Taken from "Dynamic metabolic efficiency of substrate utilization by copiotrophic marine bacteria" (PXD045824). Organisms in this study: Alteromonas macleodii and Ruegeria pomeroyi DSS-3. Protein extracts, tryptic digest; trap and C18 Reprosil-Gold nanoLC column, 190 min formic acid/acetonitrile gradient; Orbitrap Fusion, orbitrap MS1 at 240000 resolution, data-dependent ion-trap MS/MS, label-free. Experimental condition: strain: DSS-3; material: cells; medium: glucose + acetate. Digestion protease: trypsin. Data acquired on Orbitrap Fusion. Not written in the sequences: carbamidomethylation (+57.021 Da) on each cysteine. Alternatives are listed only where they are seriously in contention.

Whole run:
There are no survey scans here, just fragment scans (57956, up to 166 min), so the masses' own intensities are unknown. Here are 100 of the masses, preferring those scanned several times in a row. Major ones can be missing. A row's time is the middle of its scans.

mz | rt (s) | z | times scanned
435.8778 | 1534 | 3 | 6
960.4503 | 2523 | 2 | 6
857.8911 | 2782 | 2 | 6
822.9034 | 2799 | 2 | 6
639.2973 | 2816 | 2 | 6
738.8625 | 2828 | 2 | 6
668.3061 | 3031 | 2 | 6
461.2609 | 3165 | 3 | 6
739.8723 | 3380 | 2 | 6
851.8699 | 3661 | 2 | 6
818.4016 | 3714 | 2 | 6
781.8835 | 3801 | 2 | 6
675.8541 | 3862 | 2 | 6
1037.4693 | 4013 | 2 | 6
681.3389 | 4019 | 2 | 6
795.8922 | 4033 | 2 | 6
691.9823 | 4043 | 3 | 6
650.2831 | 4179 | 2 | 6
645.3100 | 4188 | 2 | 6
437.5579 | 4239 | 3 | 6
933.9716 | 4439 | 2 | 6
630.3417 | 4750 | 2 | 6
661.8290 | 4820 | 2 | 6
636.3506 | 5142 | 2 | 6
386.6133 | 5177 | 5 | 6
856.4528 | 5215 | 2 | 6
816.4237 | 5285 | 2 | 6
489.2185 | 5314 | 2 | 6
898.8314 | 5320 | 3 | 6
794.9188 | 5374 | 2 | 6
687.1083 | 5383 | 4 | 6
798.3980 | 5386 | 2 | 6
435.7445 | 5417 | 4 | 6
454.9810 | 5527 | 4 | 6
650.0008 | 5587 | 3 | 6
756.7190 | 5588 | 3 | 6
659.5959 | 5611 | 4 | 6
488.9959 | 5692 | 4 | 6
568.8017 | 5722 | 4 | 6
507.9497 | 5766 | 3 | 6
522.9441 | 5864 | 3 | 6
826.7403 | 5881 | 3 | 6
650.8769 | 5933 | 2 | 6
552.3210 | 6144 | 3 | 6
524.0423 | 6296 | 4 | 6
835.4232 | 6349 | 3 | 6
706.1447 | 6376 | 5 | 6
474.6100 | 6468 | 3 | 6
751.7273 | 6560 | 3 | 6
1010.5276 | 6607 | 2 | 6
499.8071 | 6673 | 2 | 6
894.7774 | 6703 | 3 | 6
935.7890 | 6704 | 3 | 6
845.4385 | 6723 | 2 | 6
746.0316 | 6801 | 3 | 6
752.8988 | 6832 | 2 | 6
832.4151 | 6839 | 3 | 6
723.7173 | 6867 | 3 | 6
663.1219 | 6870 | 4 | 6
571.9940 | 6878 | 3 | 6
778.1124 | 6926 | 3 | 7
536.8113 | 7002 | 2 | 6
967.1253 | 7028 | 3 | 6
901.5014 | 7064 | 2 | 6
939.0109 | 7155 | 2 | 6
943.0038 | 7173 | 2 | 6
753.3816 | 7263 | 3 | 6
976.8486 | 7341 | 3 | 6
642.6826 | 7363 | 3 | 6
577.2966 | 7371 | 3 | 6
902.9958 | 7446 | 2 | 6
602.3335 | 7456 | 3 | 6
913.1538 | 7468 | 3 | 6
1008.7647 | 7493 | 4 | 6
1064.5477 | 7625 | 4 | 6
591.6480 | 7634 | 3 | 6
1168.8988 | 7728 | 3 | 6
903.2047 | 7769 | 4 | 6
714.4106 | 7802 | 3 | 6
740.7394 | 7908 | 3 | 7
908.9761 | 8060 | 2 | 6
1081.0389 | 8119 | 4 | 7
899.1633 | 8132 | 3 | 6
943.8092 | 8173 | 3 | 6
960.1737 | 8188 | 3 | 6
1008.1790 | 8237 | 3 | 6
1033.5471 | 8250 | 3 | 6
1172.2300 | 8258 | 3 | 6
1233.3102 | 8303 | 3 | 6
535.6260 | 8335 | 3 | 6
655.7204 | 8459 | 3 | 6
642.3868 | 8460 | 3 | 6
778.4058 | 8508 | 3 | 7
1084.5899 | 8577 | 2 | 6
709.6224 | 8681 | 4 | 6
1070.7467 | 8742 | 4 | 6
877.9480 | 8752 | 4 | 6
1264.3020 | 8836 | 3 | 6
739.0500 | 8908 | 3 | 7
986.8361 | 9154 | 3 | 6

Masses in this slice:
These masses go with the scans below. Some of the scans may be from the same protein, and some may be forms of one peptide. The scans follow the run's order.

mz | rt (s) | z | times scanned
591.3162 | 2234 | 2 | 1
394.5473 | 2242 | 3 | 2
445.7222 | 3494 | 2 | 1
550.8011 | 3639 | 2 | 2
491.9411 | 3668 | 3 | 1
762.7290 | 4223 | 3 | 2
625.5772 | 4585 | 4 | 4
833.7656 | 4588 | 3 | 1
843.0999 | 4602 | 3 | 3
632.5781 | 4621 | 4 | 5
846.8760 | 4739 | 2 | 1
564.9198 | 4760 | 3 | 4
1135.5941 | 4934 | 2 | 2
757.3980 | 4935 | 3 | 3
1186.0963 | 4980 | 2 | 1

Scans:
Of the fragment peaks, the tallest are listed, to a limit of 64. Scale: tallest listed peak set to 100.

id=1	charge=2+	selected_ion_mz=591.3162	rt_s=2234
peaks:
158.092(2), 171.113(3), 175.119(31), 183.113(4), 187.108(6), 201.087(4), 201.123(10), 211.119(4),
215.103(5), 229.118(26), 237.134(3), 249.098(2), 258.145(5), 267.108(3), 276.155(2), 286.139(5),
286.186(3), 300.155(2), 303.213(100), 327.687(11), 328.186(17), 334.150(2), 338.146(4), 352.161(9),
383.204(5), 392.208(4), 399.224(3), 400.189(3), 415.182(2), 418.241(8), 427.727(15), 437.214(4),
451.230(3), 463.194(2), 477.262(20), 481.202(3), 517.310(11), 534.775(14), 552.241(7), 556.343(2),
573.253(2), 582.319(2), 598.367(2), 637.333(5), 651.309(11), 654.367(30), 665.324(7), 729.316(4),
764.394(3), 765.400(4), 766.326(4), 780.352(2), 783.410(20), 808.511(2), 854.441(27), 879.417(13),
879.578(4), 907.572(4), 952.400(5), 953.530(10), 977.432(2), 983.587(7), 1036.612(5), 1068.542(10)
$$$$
Potential peptides:
1. IDVAEHVDKR, probability 99%
Assigned peaks:
* 303.213 = y2
* 175.119 = y1
* 654.367 = y5
* 854.441 = y7
* 229.118 = b2
* 477.262 = y8²⁺
* 783.410 = y6
* 328.186 = b3
* 427.727 = y7²⁺
* 534.775 = y9²⁺
* 879.417 = b8
* 327.687 = y5²⁺
* 517.310 = y4
* 201.123 = a2
* 1068.542 = y9
* 352.161 = internal-HVD
* 418.241 = y3
* 665.324 = b6
* 187.108 = internal-DV-CO
* 637.333 = a6
* 286.139 = internal-DVA
* 215.103 = internal-DV
* 383.204 = y6-H2O²⁺
* 392.208 = y6²⁺
* 338.146 = internal-AEH
* 437.214 = internal-VAEH
* 765.400 = y6-H2O
* 201.087 = internal-AE
* 399.224 = b4
* 764.394 = b7
* 267.108 = internal-EH
* 171.113 = internal-VA
* 481.202 = internal-EHVD
* 286.186 = y2-NH3
* 237.134 = internal-HV
* 249.098 = internal-EH-H2O
* 158.092 = y1-NH3
* 300.155 = internal-VAE
* 415.182 = internal-DVAE
Apparently also in the isolation window: ARGDEAEFER (2+, m/z 590.27): y3 451.230, y5 651.309, b7 729.316, y6 780.352, y8 952.400

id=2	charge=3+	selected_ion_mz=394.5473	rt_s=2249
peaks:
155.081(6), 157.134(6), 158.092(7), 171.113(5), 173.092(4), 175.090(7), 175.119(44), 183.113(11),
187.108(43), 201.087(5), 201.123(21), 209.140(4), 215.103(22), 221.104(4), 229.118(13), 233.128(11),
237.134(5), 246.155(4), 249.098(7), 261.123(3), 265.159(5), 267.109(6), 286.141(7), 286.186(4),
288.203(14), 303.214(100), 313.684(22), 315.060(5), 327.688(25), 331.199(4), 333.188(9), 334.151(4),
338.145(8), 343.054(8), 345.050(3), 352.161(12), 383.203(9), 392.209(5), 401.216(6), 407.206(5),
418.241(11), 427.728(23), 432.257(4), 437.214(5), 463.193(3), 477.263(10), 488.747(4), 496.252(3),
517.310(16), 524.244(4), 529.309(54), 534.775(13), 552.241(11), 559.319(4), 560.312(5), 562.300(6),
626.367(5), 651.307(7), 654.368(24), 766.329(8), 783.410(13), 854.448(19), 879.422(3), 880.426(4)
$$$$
Same neutral mass as scan 1, in a different charge state and at about the same time. Recurring here: scan 1's y5, y5²⁺, y6, y6²⁺, y7, y7²⁺, y8²⁺ and y9²⁺.
Potential peptides:
1. IDVAEHVDKR, probability 99%
Assigned peaks:
* 303.214 = y2
* 175.119 = y1
* 187.108 = internal-DV-CO
* 327.688 = y5²⁺
* 654.368 = y5
* 427.728 = y7²⁺
* 215.103 = internal-DV
* 201.123 = a2
* 854.448 = y7
* 517.310 = y4
* 534.775 = y9²⁺
* 229.118 = b2
* 783.410 = y6
* 352.161 = internal-HVD
* 418.241 = y3
* 477.263 = y8²⁺
* 383.203 = y6-H2O²⁺
* 338.145 = internal-AEH
* 158.092 = y1-NH3
* 286.141 = internal-DVA
* 249.098 = internal-EH-H2O
* 401.216 = y3-NH3
* 267.109 = internal-EH
* 171.113 = internal-VA
* 392.209 = y6²⁺
* 437.214 = internal-VAEH
* 237.134 = internal-HV
* 201.087 = internal-AE
* 209.140 = internal-HV-CO
* 173.092 = internal-AE-CO
* 880.426 = b8+i
* 286.186 = y2-NH3
* 879.422 = b8

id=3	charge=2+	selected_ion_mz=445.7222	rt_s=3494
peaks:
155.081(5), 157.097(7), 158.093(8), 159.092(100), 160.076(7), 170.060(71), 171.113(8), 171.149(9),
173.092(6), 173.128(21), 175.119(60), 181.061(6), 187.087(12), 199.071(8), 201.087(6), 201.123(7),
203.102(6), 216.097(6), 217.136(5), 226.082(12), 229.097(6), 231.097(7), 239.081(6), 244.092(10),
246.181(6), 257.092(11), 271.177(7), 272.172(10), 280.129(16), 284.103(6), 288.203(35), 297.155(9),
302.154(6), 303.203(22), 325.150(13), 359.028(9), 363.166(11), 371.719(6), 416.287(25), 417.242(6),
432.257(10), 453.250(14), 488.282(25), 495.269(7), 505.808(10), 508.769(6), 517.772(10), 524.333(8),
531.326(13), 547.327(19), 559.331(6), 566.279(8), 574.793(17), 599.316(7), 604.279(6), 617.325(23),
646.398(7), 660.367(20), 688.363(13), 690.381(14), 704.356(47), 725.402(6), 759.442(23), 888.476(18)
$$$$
Potential peptides:
1. WSEAELR, probability 99%
Assigned peaks:
* 159.092 = immonium W
* 175.119 = y1
* 704.356 = y6
* 288.203 = y2
* 488.282 = y4
* 617.325 = y5
* 158.093 = y1-NH3
* 271.177 = y2-NH3
* 599.316 = y5-H2O
* 417.242 = y3

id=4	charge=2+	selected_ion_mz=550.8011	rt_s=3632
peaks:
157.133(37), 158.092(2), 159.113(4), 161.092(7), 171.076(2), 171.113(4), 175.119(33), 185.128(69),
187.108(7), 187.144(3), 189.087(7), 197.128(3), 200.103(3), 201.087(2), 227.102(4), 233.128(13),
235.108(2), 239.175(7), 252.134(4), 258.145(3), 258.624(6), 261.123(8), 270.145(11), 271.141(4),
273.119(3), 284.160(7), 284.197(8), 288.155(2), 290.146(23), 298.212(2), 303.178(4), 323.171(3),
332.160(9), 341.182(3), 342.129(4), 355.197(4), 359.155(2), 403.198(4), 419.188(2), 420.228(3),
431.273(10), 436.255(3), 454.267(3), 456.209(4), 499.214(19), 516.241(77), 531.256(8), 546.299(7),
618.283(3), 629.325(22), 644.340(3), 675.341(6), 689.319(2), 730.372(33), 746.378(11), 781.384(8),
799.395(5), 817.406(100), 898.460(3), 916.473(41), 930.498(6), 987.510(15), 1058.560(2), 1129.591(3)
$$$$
Potential peptides:
1. LAVSTLPEDR, probability 99%
Assigned peaks:
* 817.406 = y7
* 516.241 = y4
* 185.128 = b2
* 916.473 = y8
* 157.133 = a2
* 175.119 = y1
* 730.372 = y6
* 290.146 = y2
* 629.325 = y5
* 499.214 = y4-NH3
* 987.510 = y9
* 270.145 = internal-VST-H2O
* 284.197 = b3
* 187.108 = internal-VS
* 799.395 = y7-H2O
* 342.129 = internal-PED
* 159.113 = internal-VS-CO
* 227.102 = internal-PE
* 171.113 = internal-AV
* 258.145 = internal-AVS
* 273.119 = y2-NH3
* 454.267 = b5-H2O
* 898.460 = y8-H2O
* 288.155 = internal-VST
* 158.092 = y1-NH3
* 419.188 = y3
Apparently also in the isolation window: STPYAAQLAAEDAGRK (3+, m/z 550.28): b2 189.087, y4 431.273, y5 546.299, y6 675.341, y7 746.378, y9 930.498, y10 1058.560, y11 1129.591

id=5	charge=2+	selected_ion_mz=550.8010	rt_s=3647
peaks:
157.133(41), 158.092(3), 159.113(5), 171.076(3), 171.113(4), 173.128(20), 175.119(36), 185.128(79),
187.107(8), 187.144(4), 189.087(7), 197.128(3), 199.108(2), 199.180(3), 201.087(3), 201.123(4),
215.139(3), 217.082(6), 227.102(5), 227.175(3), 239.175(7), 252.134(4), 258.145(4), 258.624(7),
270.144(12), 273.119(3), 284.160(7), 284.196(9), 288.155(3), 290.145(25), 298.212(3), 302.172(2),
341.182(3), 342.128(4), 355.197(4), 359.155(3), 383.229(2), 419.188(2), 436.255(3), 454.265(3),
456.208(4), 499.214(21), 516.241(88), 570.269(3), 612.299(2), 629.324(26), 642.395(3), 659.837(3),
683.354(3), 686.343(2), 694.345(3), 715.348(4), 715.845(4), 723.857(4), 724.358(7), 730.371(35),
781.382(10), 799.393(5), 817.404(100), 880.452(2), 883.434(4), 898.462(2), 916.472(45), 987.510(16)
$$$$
The same precursor as scan 4 and at about the same time. Recurring here: that scan's y2, y3, y4, y5, y6, y7, y8 and y9.
Potential peptides:
1. LAVSTLPEDR, probability 99%
Assigned peaks:
* 817.404 = y7
* 516.241 = y4
* 185.128 = b2
* 916.472 = y8
* 157.133 = a2
* 175.119 = y1
* 730.371 = y6
* 629.324 = y5
* 290.145 = y2
* 499.214 = y4-NH3
* 987.510 = y9
* 270.144 = internal-VST-H2O
* 284.196 = b3
* 187.107 = internal-VS
* 189.087 = internal-ST
* 284.160 = internal-STL-H2O
* 159.113 = internal-VS-CO
* 799.393 = y7-H2O
* 227.102 = internal-PE
* 342.128 = internal-PED
* 258.145 = internal-AVS
* 171.113 = internal-AV
* 187.144 = internal-TL-CO
* 273.119 = y2-NH3
* 197.128 = internal-TL-H2O
* 454.265 = b5-H2O
* 171.076 = internal-ST-H2O
* 158.092 = y1-NH3
* 215.139 = internal-TL
* 288.155 = internal-VST
* 419.188 = y3
* 302.172 = internal-STL
* 199.108 = internal-PE-CO
* 898.462 = y8-H2O
* 612.299 = y5-NH3

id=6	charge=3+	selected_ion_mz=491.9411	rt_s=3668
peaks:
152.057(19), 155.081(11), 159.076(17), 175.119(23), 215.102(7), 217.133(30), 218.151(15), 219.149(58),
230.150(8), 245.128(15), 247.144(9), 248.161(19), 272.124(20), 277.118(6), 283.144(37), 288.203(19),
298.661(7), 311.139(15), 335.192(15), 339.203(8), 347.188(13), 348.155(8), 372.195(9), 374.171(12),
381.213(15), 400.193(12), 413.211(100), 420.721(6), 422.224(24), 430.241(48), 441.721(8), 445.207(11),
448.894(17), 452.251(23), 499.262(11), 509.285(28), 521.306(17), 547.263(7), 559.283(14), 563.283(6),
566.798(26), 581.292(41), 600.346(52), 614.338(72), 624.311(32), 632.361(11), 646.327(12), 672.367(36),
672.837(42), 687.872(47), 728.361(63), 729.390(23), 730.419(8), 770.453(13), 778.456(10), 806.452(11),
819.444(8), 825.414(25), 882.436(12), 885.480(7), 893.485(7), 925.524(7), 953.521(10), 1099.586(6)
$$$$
Potential peptides:
1. VFGEGRVPPISSTK, probability 99%
Assigned peaks:
* 614.338 = y12²⁺
* 219.149 = a2
* 687.872 = y13²⁺
* 422.224 = y4
* 248.161 = y2
* 521.306 = y10²⁺
* 335.192 = y3
* 646.327 = b6
* 400.193 = internal-GEGR
* 632.361 = y6
* 247.144 = b2
* 230.150 = y2-H2O

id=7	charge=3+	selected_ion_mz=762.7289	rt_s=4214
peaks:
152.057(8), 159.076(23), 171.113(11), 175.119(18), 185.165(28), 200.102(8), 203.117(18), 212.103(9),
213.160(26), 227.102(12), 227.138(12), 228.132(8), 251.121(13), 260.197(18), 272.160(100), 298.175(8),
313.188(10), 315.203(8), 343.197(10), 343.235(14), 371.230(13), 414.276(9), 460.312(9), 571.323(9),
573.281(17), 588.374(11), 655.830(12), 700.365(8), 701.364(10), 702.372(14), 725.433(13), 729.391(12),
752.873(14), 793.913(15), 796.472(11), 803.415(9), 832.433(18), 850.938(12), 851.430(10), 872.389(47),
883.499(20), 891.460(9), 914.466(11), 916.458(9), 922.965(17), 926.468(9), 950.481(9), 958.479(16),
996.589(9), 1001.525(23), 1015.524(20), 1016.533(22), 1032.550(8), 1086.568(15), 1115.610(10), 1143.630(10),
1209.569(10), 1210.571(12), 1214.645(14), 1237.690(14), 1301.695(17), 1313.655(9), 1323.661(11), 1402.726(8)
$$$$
Potential peptides:
1. TGLVAGSGGPSTSAM(+15.99)LSAHQTVLK, probability 99%
Assigned peaks:
* 272.160 = b3
* 159.076 = b2
* 883.499 = y8
* 260.197 = y2
* 922.965 = y19²⁺
* 1301.695 = y12
* 958.479 = y20²⁺
* 793.913 = y15²⁺
* 343.235 = a4
* 1214.645 = y11
* 1237.690 = y12-CH4SO
* 725.433 = y6
* 371.230 = b4
* 850.938 = y17²⁺
* 588.374 = y5
* 914.466 = y19-NH3²⁺
* 796.472 = y7
* 1143.630 = y10
* 460.312 = y4
* 996.589 = y9
* 212.103 = internal-GGP
* 1402.726 = y13
* 700.365 = b9

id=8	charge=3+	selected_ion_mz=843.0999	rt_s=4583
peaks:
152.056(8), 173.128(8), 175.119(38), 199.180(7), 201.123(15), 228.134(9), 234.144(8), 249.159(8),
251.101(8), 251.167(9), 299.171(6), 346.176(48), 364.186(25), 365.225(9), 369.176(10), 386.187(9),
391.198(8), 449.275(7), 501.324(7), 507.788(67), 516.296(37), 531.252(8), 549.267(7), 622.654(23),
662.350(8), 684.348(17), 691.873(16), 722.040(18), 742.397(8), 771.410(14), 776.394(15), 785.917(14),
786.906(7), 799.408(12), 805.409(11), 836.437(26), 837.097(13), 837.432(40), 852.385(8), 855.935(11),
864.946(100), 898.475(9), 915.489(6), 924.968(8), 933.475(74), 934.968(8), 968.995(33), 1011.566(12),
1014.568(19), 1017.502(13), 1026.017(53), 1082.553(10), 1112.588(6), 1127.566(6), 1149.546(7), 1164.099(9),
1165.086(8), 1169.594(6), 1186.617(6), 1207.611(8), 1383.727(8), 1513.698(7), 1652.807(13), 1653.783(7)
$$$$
Potential peptides:
1. ISYINAHGTSTPVGDVGEVEAVRR, probability 99%
Assigned peaks:
* 864.946 = y17²⁺
* 933.475 = y18²⁺
* 507.788 = y9²⁺
* 1026.017 = y20²⁺
* 346.176 = b3-H2O
* 837.432 = p-NH3³⁺
* 175.119 = y1
* 968.995 = y19²⁺
* 836.437 = y16²⁺
* 364.186 = b3
* 1014.568 = y9
* 722.040 = y21³⁺
* 691.873 = y13²⁺
* 201.123 = b2
* 776.394 = y22³⁺
* 785.917 = y15²⁺
* 771.410 = a7
* 1017.502 = y20-NH3²⁺
* 837.097 = p-H2O³⁺
* 799.408 = b7
* 805.409 = y23³⁺
* 855.935 = y17-H2O²⁺
* 1082.553 = y21²⁺
* 369.176 = internal-PVGD
* 1164.099 = y22²⁺
* 228.134 = internal-IN
* 365.225 = y6²⁺
* 898.475 = y8-NH3
* 251.167 = y4²⁺
* 391.198 = internal-YIN
* 173.128 = a2
* 251.101 = internal-SY
* 662.350 = b6
* 1207.611 = y23²⁺
* 924.968 = y18-NH3²⁺
* 742.397 = y14²⁺
* 501.324 = y4
* 1186.617 = y11
* 1169.594 = y11-NH3
* 299.171 = internal-INA

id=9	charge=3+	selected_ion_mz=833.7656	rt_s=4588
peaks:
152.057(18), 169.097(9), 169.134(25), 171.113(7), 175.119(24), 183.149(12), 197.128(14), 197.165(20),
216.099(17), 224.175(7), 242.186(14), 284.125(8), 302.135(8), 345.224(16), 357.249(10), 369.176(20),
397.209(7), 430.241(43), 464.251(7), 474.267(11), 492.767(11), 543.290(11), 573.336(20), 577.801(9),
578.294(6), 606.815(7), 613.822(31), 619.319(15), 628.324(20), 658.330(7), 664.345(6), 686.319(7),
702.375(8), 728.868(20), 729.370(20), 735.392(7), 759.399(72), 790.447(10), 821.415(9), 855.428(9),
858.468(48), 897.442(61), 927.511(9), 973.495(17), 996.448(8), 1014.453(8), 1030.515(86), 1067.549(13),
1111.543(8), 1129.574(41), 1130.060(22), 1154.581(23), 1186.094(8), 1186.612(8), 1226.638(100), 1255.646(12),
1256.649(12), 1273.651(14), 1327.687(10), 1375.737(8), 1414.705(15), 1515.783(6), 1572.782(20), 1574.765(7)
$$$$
Potential peptides:
1. KISYINAHGTSTPVGDVGEVEAVR, probability 99%
Assigned peaks:
* 1226.638 = y12
* 1030.515 = y10
* 759.399 = y7
* 858.468 = y8
* 1129.574 = y11
* 613.822 = y12²⁺
* 169.134 = internal-PV-CO
* 175.119 = y1
* 369.176 = internal-PVGD
* 1572.782 = y16
* 573.336 = y5
* 628.324 = b12-H2O²⁺
* 973.495 = y9
* 345.224 = y3
* 1414.705 = y14
* 1273.651 = b12
* 242.186 = b2
* 197.128 = internal-PV
* 1256.649 = b12-H2O+i
* 1255.646 = b12-H2O
* 474.267 = y4
* 543.290 = b10²⁺
* 492.767 = b9²⁺
* 790.447 = b7
* 1327.687 = y13
* 927.511 = b8
* 577.801 = b11-H2O²⁺
* 821.415 = b16²⁺
* 855.428 = y17²⁺
* 702.375 = y6
* 1186.094 = y23²⁺
* 464.251 = b8²⁺
* 735.392 = b14²⁺
* 171.113 = internal-AV
* 224.175 = b2-H2O
* 664.345 = y13²⁺
* 578.294 = b11-NH3²⁺
Apparently also in the isolation window: EATLVSGLPPTGDPGTR (2+, m/z 834.43): b3 302.135, y4 430.241, y9 897.442, y11 1067.549, y12 1154.581

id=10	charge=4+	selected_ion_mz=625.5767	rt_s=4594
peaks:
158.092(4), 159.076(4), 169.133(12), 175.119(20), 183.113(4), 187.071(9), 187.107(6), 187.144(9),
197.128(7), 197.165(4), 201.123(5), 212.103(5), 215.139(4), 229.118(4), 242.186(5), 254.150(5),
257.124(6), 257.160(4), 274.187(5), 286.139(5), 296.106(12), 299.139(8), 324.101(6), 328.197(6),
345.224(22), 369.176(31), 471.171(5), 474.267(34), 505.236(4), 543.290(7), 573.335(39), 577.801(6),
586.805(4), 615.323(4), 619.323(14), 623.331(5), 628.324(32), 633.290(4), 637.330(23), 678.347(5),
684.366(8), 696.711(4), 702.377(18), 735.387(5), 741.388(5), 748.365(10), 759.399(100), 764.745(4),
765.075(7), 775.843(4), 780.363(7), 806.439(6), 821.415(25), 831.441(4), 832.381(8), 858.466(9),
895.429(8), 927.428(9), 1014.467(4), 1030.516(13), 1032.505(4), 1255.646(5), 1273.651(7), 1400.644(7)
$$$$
The same neutral mass as scan 9, in a different charge state and at about the same time. The peaks in common include scan 9's y1, y3, y4, y5, y6, y7, y8 and y10.
Potential peptides:
1. KISYINAHGTSTPVGDVGEVEAVR, probability 99%
Assigned peaks:
* 759.399 = y7
* 573.335 = y5
* 474.267 = y4
* 628.324 = b12-H2O²⁺
* 369.176 = internal-PVGD
* 821.415 = b16²⁺
* 637.330 = b12²⁺
* 345.224 = y3
* 175.119 = y1
* 702.377 = y6
* 1030.516 = y10
* 169.133 = internal-PV-CO
* 187.071 = internal-GE
* 858.466 = y8
* 684.366 = y6-H2O
* 543.290 = b10²⁺
* 1273.651 = b12
* 197.128 = internal-PV
* 577.801 = b11-H2O²⁺
* 328.197 = y3-NH3
* 274.187 = y2
* 1255.646 = b12-H2O
* 201.123 = internal-IS
* 286.139 = internal-STP
* 242.186 = b2
* 254.150 = internal-PVG
* 735.387 = b14²⁺
* 741.388 = y7-H2O
* 257.160 = y2-NH3
* 586.805 = b11²⁺
* 159.076 = internal-GT
* 158.092 = y1-NH3
* 183.113 = internal-IS-H2O
* 229.118 = internal-EV

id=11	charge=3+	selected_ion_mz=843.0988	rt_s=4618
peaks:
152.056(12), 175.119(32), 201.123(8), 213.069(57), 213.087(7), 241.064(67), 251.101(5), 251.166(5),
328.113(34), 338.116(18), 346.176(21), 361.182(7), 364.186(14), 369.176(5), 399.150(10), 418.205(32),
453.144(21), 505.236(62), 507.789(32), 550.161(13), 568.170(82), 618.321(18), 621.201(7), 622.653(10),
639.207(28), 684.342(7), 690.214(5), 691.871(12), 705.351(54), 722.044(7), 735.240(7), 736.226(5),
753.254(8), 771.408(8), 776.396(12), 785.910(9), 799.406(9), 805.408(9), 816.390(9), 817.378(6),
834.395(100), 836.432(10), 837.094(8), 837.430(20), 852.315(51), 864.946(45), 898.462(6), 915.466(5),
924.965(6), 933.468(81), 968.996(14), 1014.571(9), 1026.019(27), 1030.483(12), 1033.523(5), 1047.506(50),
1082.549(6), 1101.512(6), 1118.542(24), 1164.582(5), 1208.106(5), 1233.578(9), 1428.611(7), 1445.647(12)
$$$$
Same precursor as scan 8. Recurring here: scan 8's y17²⁺, y18²⁺, y19²⁺, y20²⁺, y21²⁺, y21³⁺, y22³⁺ and y23³⁺.
Potential peptides:
1. ISYINAHGTSTPVGDVGEVEAVRR, probability 99%
Assigned peaks:
* 933.468 = y18²⁺
* 864.946 = y17²⁺
* 507.789 = y9²⁺
* 175.119 = y1
* 1026.019 = y20²⁺
* 346.176 = b3-H2O
* 837.430 = p-NH3³⁺
* 968.996 = y19²⁺
* 364.186 = b3
* 691.871 = y13²⁺
* 776.396 = y22³⁺
* 836.432 = y16²⁺
* 805.408 = y23³⁺
* 799.406 = b7
* 785.910 = y15²⁺
* 1014.571 = y9
* 201.123 = b2
* 837.094 = p-H2O³⁺
* 722.044 = y21³⁺
* 924.965 = y18-NH3²⁺
* 1082.549 = y21²⁺
* 898.462 = y8-NH3
* 369.176 = internal-PVGD
* 251.166 = y4²⁺

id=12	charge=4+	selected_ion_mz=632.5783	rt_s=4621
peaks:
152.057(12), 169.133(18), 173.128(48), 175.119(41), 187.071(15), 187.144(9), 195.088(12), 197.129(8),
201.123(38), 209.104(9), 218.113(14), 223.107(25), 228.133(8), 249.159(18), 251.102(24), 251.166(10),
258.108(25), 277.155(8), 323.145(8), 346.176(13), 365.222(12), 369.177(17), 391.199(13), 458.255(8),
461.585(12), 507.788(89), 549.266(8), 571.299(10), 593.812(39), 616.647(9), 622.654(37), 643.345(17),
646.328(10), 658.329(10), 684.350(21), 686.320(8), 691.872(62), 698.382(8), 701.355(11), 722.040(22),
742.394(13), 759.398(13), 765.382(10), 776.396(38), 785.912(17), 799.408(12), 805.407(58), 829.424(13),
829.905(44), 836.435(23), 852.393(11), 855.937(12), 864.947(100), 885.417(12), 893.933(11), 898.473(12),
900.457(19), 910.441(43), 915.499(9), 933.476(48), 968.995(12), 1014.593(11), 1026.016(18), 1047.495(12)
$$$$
Same neutral mass as scan 8, at another charge. Recurring here: scan 8's y16²⁺, y17²⁺, y18²⁺, y19²⁺, y20²⁺, y21³⁺, y22³⁺ and y23³⁺.
Potential peptides:
1. ISYINAHGTSTPVGDVGEVEAVRR, probability 99%
Assigned peaks:
* 864.947 = y17²⁺
* 507.788 = y9²⁺
* 691.872 = y13²⁺
* 805.407 = y23³⁺
* 933.476 = y18²⁺
* 173.128 = a2
* 175.119 = y1
* 593.812 = y11²⁺
* 776.396 = y22³⁺
* 201.123 = b2
* 622.654 = y18³⁺
* 223.107 = internal-SY-CO
* 251.102 = internal-SY
* 836.435 = y16²⁺
* 722.040 = y21³⁺
* 684.350 = y20³⁺
* 249.159 = internal-YI-CO
* 169.133 = internal-PV-CO
* 1026.016 = y20²⁺
* 785.912 = y15²⁺
* 369.177 = internal-PVGD
* 643.345 = y12²⁺
* 187.071 = internal-GE
* 391.199 = b7-H2O²⁺
* 346.176 = b3-H2O
* 742.394 = y14²⁺
* 365.222 = y6²⁺
* 461.585 = y13³⁺
* 898.473 = y8-NH3
* 968.995 = y19²⁺
* 855.937 = y17-H2O²⁺
* 799.408 = b7
* 195.088 = internal-HG
* 251.166 = y4²⁺
* 646.328 = y19³⁺
* 915.499 = y8
* 209.104 = internal-AH
* 277.155 = internal-YI
* 458.255 = y8²⁺
* 228.133 = internal-IN
* 197.129 = internal-PV
* 323.145 = internal-NAH

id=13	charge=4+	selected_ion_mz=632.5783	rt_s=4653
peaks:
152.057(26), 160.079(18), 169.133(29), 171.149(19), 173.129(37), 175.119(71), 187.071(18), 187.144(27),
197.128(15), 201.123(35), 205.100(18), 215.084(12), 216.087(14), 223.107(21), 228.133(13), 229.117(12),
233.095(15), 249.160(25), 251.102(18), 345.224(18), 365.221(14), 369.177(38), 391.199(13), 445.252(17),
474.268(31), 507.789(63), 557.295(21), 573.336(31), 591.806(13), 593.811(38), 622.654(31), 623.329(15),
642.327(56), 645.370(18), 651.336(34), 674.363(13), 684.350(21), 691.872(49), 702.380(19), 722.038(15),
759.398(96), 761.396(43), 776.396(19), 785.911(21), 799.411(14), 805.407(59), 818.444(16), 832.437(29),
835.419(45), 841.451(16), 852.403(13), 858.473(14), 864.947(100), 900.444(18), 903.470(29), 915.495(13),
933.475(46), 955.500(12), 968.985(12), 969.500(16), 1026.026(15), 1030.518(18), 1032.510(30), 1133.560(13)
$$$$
Same precursor as scan 12. Recurring here: scan 12's y18²⁺, y18³⁺, y19²⁺, y20²⁺, y20³⁺, y21³⁺, y22³⁺ and y23³⁺.
Potential peptides:
1. ISYINAHGTSTPVGDVGEVEAVRR, probability 99%
Assigned peaks:
* 864.947 = y17²⁺
* 175.119 = y1
* 507.789 = y9²⁺
* 805.407 = y23³⁺
* 691.872 = y13²⁺
* 933.475 = y18²⁺
* 835.419 = b17²⁺
* 593.811 = y11²⁺
* 369.177 = internal-PVGD
* 173.129 = a2
* 201.123 = b2
* 622.654 = y18³⁺
* 169.133 = internal-PV-CO
* 785.911 = y15²⁺
* 684.350 = y20³⁺
* 223.107 = internal-SY-CO
* 776.396 = y22³⁺
* 251.102 = internal-SY
* 187.071 = internal-GE
* 841.451 = y7-NH3
* 197.128 = internal-PV
* 1026.026 = y20²⁺
* 722.038 = y21³⁺
* 365.221 = y6²⁺
* 858.473 = y7
* 799.411 = b7
* 391.199 = b7-H2O²⁺
* 228.133 = internal-IN
* 915.495 = y8
* 229.117 = internal-EV
* 968.985 = y19²⁺

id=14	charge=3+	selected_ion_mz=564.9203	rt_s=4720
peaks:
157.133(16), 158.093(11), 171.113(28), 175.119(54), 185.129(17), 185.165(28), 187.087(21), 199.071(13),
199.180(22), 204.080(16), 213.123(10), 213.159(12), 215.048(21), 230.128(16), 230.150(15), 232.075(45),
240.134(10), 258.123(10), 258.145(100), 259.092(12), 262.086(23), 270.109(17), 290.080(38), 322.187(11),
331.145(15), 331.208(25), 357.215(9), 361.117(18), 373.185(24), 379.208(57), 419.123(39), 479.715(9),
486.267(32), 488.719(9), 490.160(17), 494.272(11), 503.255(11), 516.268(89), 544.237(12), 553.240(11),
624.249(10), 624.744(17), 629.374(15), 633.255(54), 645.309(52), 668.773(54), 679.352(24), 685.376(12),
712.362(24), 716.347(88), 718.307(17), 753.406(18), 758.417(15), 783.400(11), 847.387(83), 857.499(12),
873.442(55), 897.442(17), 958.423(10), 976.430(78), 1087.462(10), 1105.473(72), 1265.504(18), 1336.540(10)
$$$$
Potential peptides:
1. SGIVACEEMAEHGFR, probability 99%
Assigned peaks:
* 258.145 = b3
* 516.268 = y4
* 716.347 = y6
* 847.387 = y7
* 976.430 = y8
* 1105.473 = y9
* 379.208 = y3
* 175.119 = y1
* 668.773 = y11²⁺
* 633.255 = y10²⁺
* 645.309 = y5
* 232.075 = internal-AC
* 419.123 = internal-CEE
* 290.080 = internal-CE
* 171.113 = internal-GI
* 185.165 = internal-IV-CO
* 262.086 = internal-CE-CO
* 361.117 = internal-ACE
* 1265.504 = y10
* 718.307 = y12²⁺
* 490.160 = internal-ACEE
* 624.744 = y10-NH3²⁺
* 204.080 = internal-AC-CO
* 230.150 = a3
* 331.145 = internal-VAC
* 544.237 = y9-H2O²⁺
* 213.159 = internal-IV
* 259.092 = internal-EE
* 158.093 = y1-NH3
* 322.187 = y2
* 553.240 = y9²⁺
* 1336.540 = y11
* 240.134 = b3-H2O
* 958.423 = y8-H2O
* 1087.462 = y9-H2O
* 624.249 = y10-H2O²⁺
* 357.215 = b4
* 479.715 = y8-H2O²⁺
* 488.719 = y8²⁺
Apparently also in the isolation window: RTDLPEANLNATFAR (3+, m/z 563.63): b3 373.185, b4 486.267, y4 494.272, y6 679.352, b6 712.362, b7 783.400, b8 897.442

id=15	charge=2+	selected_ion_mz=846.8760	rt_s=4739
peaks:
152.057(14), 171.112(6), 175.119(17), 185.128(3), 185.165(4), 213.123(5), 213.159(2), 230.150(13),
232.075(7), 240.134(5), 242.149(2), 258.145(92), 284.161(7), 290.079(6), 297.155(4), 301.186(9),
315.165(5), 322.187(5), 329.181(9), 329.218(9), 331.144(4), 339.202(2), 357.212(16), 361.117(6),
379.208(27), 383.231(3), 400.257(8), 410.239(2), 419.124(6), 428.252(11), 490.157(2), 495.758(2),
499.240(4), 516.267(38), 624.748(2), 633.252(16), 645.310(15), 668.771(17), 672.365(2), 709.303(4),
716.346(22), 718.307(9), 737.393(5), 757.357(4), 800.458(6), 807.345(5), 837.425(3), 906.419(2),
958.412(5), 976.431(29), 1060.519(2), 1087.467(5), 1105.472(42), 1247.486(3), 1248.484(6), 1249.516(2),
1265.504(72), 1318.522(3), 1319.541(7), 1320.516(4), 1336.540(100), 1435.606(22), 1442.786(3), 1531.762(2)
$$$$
Same neutral mass as scan 14, in a different charge state and at about the same time. The peaks in common include scan 14's y6, y8, y9, y10, y10²⁺, y11, y11²⁺ and y12²⁺.
Potential peptides:
1. SGIVACEEMAEHGFR, probability 99%
Assigned peaks:
* 1336.540 = y11
* 258.145 = b3
* 1265.504 = y10
* 1105.472 = y9
* 516.267 = y4
* 976.431 = y8
* 379.208 = y3
* 716.346 = y6
* 1435.606 = y12
* 175.119 = y1
* 668.771 = y11²⁺
* 357.212 = b4
* 633.252 = y10²⁺
* 645.310 = y5
* 230.150 = a3
* 428.252 = b5
* 718.307 = y12²⁺
* 329.218 = a4
* 400.257 = a5
* 232.075 = internal-AC
* 419.124 = internal-CEE
* 1248.484 = y10-NH3
* 290.079 = internal-CE
* 171.112 = internal-GI
* 361.117 = internal-ACE
* 240.134 = b3-H2O
* 322.187 = y2
* 1087.467 = y9-H2O
* 958.412 = y8-H2O
* 499.240 = y4-NH3
* 331.144 = internal-VAC
* 185.165 = internal-IV-CO
* 709.303 = y12-H2O²⁺
* 1318.522 = y11-H2O
* 1247.486 = y10-H2O
* 213.159 = internal-IV
* 490.157 = internal-ACEE
* 339.202 = b4-H2O
* 410.239 = b5-H2O
* 624.748 = y10-NH3²⁺

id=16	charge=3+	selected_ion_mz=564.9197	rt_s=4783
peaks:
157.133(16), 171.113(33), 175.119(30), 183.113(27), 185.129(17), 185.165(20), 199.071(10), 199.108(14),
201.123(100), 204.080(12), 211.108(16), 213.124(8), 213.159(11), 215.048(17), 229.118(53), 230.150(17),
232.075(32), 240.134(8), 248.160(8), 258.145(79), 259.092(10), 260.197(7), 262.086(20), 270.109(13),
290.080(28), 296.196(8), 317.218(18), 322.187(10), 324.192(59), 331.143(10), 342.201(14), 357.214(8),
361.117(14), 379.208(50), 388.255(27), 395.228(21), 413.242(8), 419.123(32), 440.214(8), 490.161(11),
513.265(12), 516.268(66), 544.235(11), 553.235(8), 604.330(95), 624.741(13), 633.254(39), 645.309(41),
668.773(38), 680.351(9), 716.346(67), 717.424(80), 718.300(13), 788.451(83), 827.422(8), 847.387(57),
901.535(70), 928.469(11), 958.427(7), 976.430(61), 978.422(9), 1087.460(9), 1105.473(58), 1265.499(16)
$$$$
Same neutral mass as scan 15, at another charge. Shared peaks include scan 15's y4, y5, y6, y8, y9, y10, y10²⁺ and y11²⁺.
Potential peptides:
1. SGIVACEEMAEHGFR, probability 99%
Assigned peaks:
* 258.145 = b3
* 716.346 = y6
* 516.268 = y4
* 976.430 = y8
* 1105.473 = y9
* 847.387 = y7
* 379.208 = y3
* 645.309 = y5
* 633.254 = y10²⁺
* 668.773 = y11²⁺
* 419.123 = internal-CEE
* 175.119 = y1
* 230.150 = a3
* 1265.499 = y10
* 361.117 = internal-ACE
* 624.741 = y10-NH3²⁺
* 544.235 = y9-H2O²⁺
* 490.161 = internal-ACEE
* 331.143 = internal-VAC
* 322.187 = y2
* 1087.460 = y9-H2O
* 357.214 = b4
* 553.235 = y9²⁺
* 240.134 = b3-H2O
* 958.427 = y8-H2O
Apparently also in the isolation window: EVLAISEAGLK (2+, m/z 565.33): b2 229.118, y2 260.197, y3 317.218, b3 342.201, y4 388.255, b4 413.242, y6 604.330, y8 788.451, y9 901.535

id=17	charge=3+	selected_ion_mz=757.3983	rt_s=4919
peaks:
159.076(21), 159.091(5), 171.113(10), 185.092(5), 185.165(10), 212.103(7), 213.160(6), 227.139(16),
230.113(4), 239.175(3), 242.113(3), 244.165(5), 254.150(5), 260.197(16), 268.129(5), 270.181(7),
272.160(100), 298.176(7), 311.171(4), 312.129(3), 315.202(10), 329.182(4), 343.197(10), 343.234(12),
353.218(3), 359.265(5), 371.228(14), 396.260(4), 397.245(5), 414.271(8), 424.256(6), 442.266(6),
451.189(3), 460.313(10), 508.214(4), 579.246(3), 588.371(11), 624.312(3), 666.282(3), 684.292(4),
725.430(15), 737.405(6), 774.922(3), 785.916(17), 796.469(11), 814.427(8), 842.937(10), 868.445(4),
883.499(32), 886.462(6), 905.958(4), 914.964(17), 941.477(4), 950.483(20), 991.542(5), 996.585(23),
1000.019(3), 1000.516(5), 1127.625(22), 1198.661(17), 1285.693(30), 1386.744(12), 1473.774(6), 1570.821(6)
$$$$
Against scan 7, this peptide measures about 15.99 Da lighter. The peaks in common include scan 7's b4, y2, y4, y5, y6, y7, y8 and y9. Shifted by that mass, divided by the ion's charge: scan 7's y10 to 1127.625, y11 to 1198.661, y12 to 1285.693, y13 to 1386.744, y15²⁺ to 785.916.
Potential peptides:
1. TGLVAGSGGPSTSAMLSAHQTVLK, probability 99%
Assigned peaks:
* 272.160 = b3
* 883.499 = y8
* 1285.693 = y12
* 996.585 = y9
* 1127.625 = y10
* 159.076 = b2
* 950.483 = y20²⁺
* 785.916 = y15²⁺
* 1198.661 = y11
* 914.964 = y19²⁺
* 260.197 = y2
* 725.430 = y6
* 371.228 = b4
* 343.234 = a4
* 1386.744 = y13
* 796.469 = y7
* 588.371 = y5
* 185.165 = internal-LV-CO
* 171.113 = internal-GL
* 842.937 = y17²⁺
* 460.313 = y4
* 414.271 = a5
* 814.427 = y16²⁺
* 212.103 = internal-GGP
* 270.181 = internal-GLV
* 442.266 = b5
* 1570.821 = y15
* 213.160 = internal-LV
* 1473.774 = y14
* 424.256 = b5-H2O
* 359.265 = y3
* 244.165 = a3
* 1000.516 = y21²⁺+i
* 185.092 = internal-PS
* 254.150 = b3-H2O
* 311.171 = internal-QTV-H2O
* 329.182 = internal-QTV
* 941.477 = y20-H2O²⁺
* 230.113 = internal-QT
* 242.113 = internal-GPS
* 353.218 = b4-H2O
* 1000.019 = y21²⁺

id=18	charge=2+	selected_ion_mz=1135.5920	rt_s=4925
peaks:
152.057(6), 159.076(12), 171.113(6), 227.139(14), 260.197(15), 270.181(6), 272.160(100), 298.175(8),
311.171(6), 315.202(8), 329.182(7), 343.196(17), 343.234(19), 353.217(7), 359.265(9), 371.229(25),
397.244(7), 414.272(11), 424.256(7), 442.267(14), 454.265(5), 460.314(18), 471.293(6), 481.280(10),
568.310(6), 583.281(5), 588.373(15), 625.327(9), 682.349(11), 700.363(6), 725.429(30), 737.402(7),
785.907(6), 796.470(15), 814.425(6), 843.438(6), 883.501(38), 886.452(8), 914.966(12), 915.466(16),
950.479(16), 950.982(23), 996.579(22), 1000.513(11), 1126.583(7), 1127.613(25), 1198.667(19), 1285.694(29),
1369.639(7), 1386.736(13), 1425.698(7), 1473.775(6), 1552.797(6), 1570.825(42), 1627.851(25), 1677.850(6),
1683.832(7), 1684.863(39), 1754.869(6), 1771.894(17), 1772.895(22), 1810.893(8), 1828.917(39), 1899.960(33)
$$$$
Same neutral mass as scan 17, at another charge and at about the same time. The peaks in common include that scan's y12, y13, y14, y15, y15²⁺, y16²⁺, y19²⁺ and y20²⁺.
Potential peptides:
1. TGLVAGSGGPSTSAMLSAHQTVLK, probability 99%
Assigned peaks:
* 272.160 = b3
* 1570.825 = y15
* 1828.917 = y19
* 1684.863 = y17
* 883.501 = y8
* 1899.960 = y20
* 725.429 = y6
* 1285.694 = y12
* 1127.613 = y10
* 1627.851 = y16
* 371.229 = b4
* 950.982 = y20²⁺+i
* 996.579 = y9
* 1772.895 = y18+i
* 1198.667 = y11
* 343.234 = a4
* 460.314 = y4
* 1771.894 = y18
* 950.479 = y20²⁺
* 915.466 = y19²⁺+i
* 588.373 = y5
* 260.197 = y2
* 796.470 = y7
* 442.267 = b5
* 1386.736 = y13
* 914.966 = y19²⁺
* 159.076 = b2
* 414.272 = a5
* 682.349 = b9-H2O
* 481.280 = b6-H2O
* 359.265 = y3
* 625.327 = b8-H2O
* 1810.893 = b20
* 886.452 = y18²⁺
* 329.182 = internal-QTV
* 353.217 = b4-H2O
* 424.256 = b5-H2O
* 1126.583 = p-H2O²⁺
* 700.363 = b9
* 785.907 = y15²⁺
* 270.181 = internal-GLV
* 311.171 = internal-QTV-H2O
* 814.425 = y16²⁺
* 171.113 = internal-GL
* 1552.797 = y15-H2O
* 1473.775 = y14
* 1754.869 = y18-NH3
* 568.310 = b7-H2O

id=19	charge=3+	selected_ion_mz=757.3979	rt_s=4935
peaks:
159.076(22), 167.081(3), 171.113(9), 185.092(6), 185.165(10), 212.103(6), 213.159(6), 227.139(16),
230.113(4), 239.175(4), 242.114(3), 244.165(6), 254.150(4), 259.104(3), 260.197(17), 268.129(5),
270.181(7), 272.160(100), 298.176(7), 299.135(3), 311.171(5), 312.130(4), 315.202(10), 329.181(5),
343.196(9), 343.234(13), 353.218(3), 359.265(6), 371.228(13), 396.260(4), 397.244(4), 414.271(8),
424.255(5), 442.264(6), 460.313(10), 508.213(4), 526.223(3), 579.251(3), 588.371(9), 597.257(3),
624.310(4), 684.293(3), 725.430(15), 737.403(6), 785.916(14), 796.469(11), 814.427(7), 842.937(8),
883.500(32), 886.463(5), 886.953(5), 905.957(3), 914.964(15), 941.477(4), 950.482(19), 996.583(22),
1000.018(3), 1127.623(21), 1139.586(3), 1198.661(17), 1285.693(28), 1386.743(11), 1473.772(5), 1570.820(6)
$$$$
Same precursor as scan 17 and at about the same time. Shared peaks include that scan's y14, y15, y15²⁺, y16²⁺, y17²⁺, y19²⁺, y20²⁺ and y21²⁺.
Potential peptides:
1. TGLVAGSGGPSTSAMLSAHQTVLK, probability 99%
Assigned peaks:
* 272.160 = b3
* 883.500 = y8
* 1285.693 = y12
* 159.076 = b2
* 996.583 = y9
* 1127.623 = y10
* 950.482 = y20²⁺
* 1198.661 = y11
* 260.197 = y2
* 725.430 = y6
* 914.964 = y19²⁺
* 785.916 = y15²⁺
* 343.234 = a4
* 371.228 = b4
* 1386.743 = y13
* 796.469 = y7
* 185.165 = internal-LV-CO
* 460.313 = y4
* 588.371 = y5
* 171.113 = internal-GL
* 842.937 = y17²⁺
* 414.271 = a5
* 814.427 = y16²⁺
* 270.181 = internal-GLV
* 212.103 = internal-GGP
* 442.264 = b5
* 1570.820 = y15
* 213.159 = internal-LV
* 359.265 = y3
* 244.165 = a3
* 185.092 = internal-PS
* 424.255 = b5-H2O
* 1473.772 = y14
* 311.171 = internal-QTV-H2O
* 329.181 = internal-QTV
* 254.150 = b3-H2O
* 230.113 = internal-QT
* 941.477 = y20-H2O²⁺
* 242.114 = internal-GPS
* 1000.018 = y21²⁺
* 299.135 = internal-SGGP
* 353.218 = b4-H2O
* 259.104 = internal-GSGG
* 167.081 = internal-PS-H2O

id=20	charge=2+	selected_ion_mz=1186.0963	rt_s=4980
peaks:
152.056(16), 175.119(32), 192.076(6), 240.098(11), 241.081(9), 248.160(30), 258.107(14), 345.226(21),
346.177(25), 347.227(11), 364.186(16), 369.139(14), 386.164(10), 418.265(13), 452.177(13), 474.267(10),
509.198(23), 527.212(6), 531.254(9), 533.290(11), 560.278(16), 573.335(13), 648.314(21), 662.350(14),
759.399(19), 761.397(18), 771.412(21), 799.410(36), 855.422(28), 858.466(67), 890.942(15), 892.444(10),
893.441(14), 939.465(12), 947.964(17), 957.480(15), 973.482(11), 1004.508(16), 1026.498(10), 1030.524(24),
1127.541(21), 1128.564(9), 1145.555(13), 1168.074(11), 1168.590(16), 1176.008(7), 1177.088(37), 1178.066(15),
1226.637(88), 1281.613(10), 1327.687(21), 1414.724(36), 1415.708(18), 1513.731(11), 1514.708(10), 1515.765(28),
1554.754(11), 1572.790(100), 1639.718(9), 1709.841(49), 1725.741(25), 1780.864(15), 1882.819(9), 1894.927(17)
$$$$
Against scan 9, this peptide measures about 128.10 Da lighter. Recurring here: scan 9's y7, y8, y10, y12, y13, y14, y16 and y17²⁺. Shifted by that mass: scan 9's b7 to 662.350 (b6 here), b8 to 799.410 (b7 here), b12 to 1145.555 (b11 here).
Potential peptides:
1. ISYINAHGTSTPVGDVGEVEAVR, probability 99%
Assigned peaks:
* 1572.790 = y16
* 1226.637 = y12
* 858.466 = y8
* 1709.841 = y17
* 1177.088 = p-H2O²⁺
* 1414.724 = y14
* 799.410 = b7
* 175.119 = y1
* 855.422 = y17²⁺
* 1515.765 = y15
* 346.177 = b3-H2O
* 1030.524 = y10
* 1127.541 = b11-H2O
* 771.412 = a7
* 1327.687 = y13
* 345.226 = y3
* 759.399 = y7
* 947.964 = y19²⁺
* 1894.927 = y19
* 364.186 = b3
* 1004.508 = y20²⁺
* 1780.864 = y18
* 890.942 = y18²⁺
* 957.480 = b9
* 662.350 = b6
* 573.335 = y5
* 1145.555 = b11
* 939.465 = b9-H2O
* 1513.731 = b15
* 474.267 = y4
* 1026.498 = b10-H2O

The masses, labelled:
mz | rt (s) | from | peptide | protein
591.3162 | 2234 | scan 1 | IDVAEHVDKR | fabB
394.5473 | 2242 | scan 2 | IDVAEHVDKR | fabB
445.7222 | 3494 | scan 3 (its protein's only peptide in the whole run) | WSEAELR | soxX (rests on one peptide)
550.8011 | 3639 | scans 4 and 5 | LAVSTLPEDR | fabB
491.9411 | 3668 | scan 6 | VFGEGRVPPISSTK | fabB
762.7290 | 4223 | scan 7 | TGLVAGSGGPSTSAM(+15.99)LSAHQTVLK | fabB
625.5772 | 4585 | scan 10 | KISYINAHGTSTPVGDVGEVEAVR | fabB
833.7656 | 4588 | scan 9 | KISYINAHGTSTPVGDVGEVEAVR | fabB
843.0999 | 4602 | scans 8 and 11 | ISYINAHGTSTPVGDVGEVEAVRR | fabB
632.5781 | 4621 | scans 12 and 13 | ISYINAHGTSTPVGDVGEVEAVRR | fabB
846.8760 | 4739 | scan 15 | SGIVACEEMAEHGFR | fabB
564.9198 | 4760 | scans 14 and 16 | SGIVACEEMAEHGFR | fabB
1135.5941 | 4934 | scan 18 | TGLVAGSGGPSTSAMLSAHQTVLK | fabB
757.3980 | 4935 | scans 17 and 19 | TGLVAGSGGPSTSAMLSAHQTVLK | fabB
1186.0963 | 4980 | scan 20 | ISYINAHGTSTPVGDVGEVEAVR | fabB

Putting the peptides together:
- Scans 1, 2, 4, 5, 6, 7, 8, 9, 10, 11, 12, 13, 14, 15, 16, 17, 18, 19 and 20: 8 peptides of 3-oxoacyl-[acyl-carrier-protein] synthase 1 (fabB, Q5LKE1). These scans cover residues 31-45, 54-63, 98-121 and 282-330 of its 409 residues.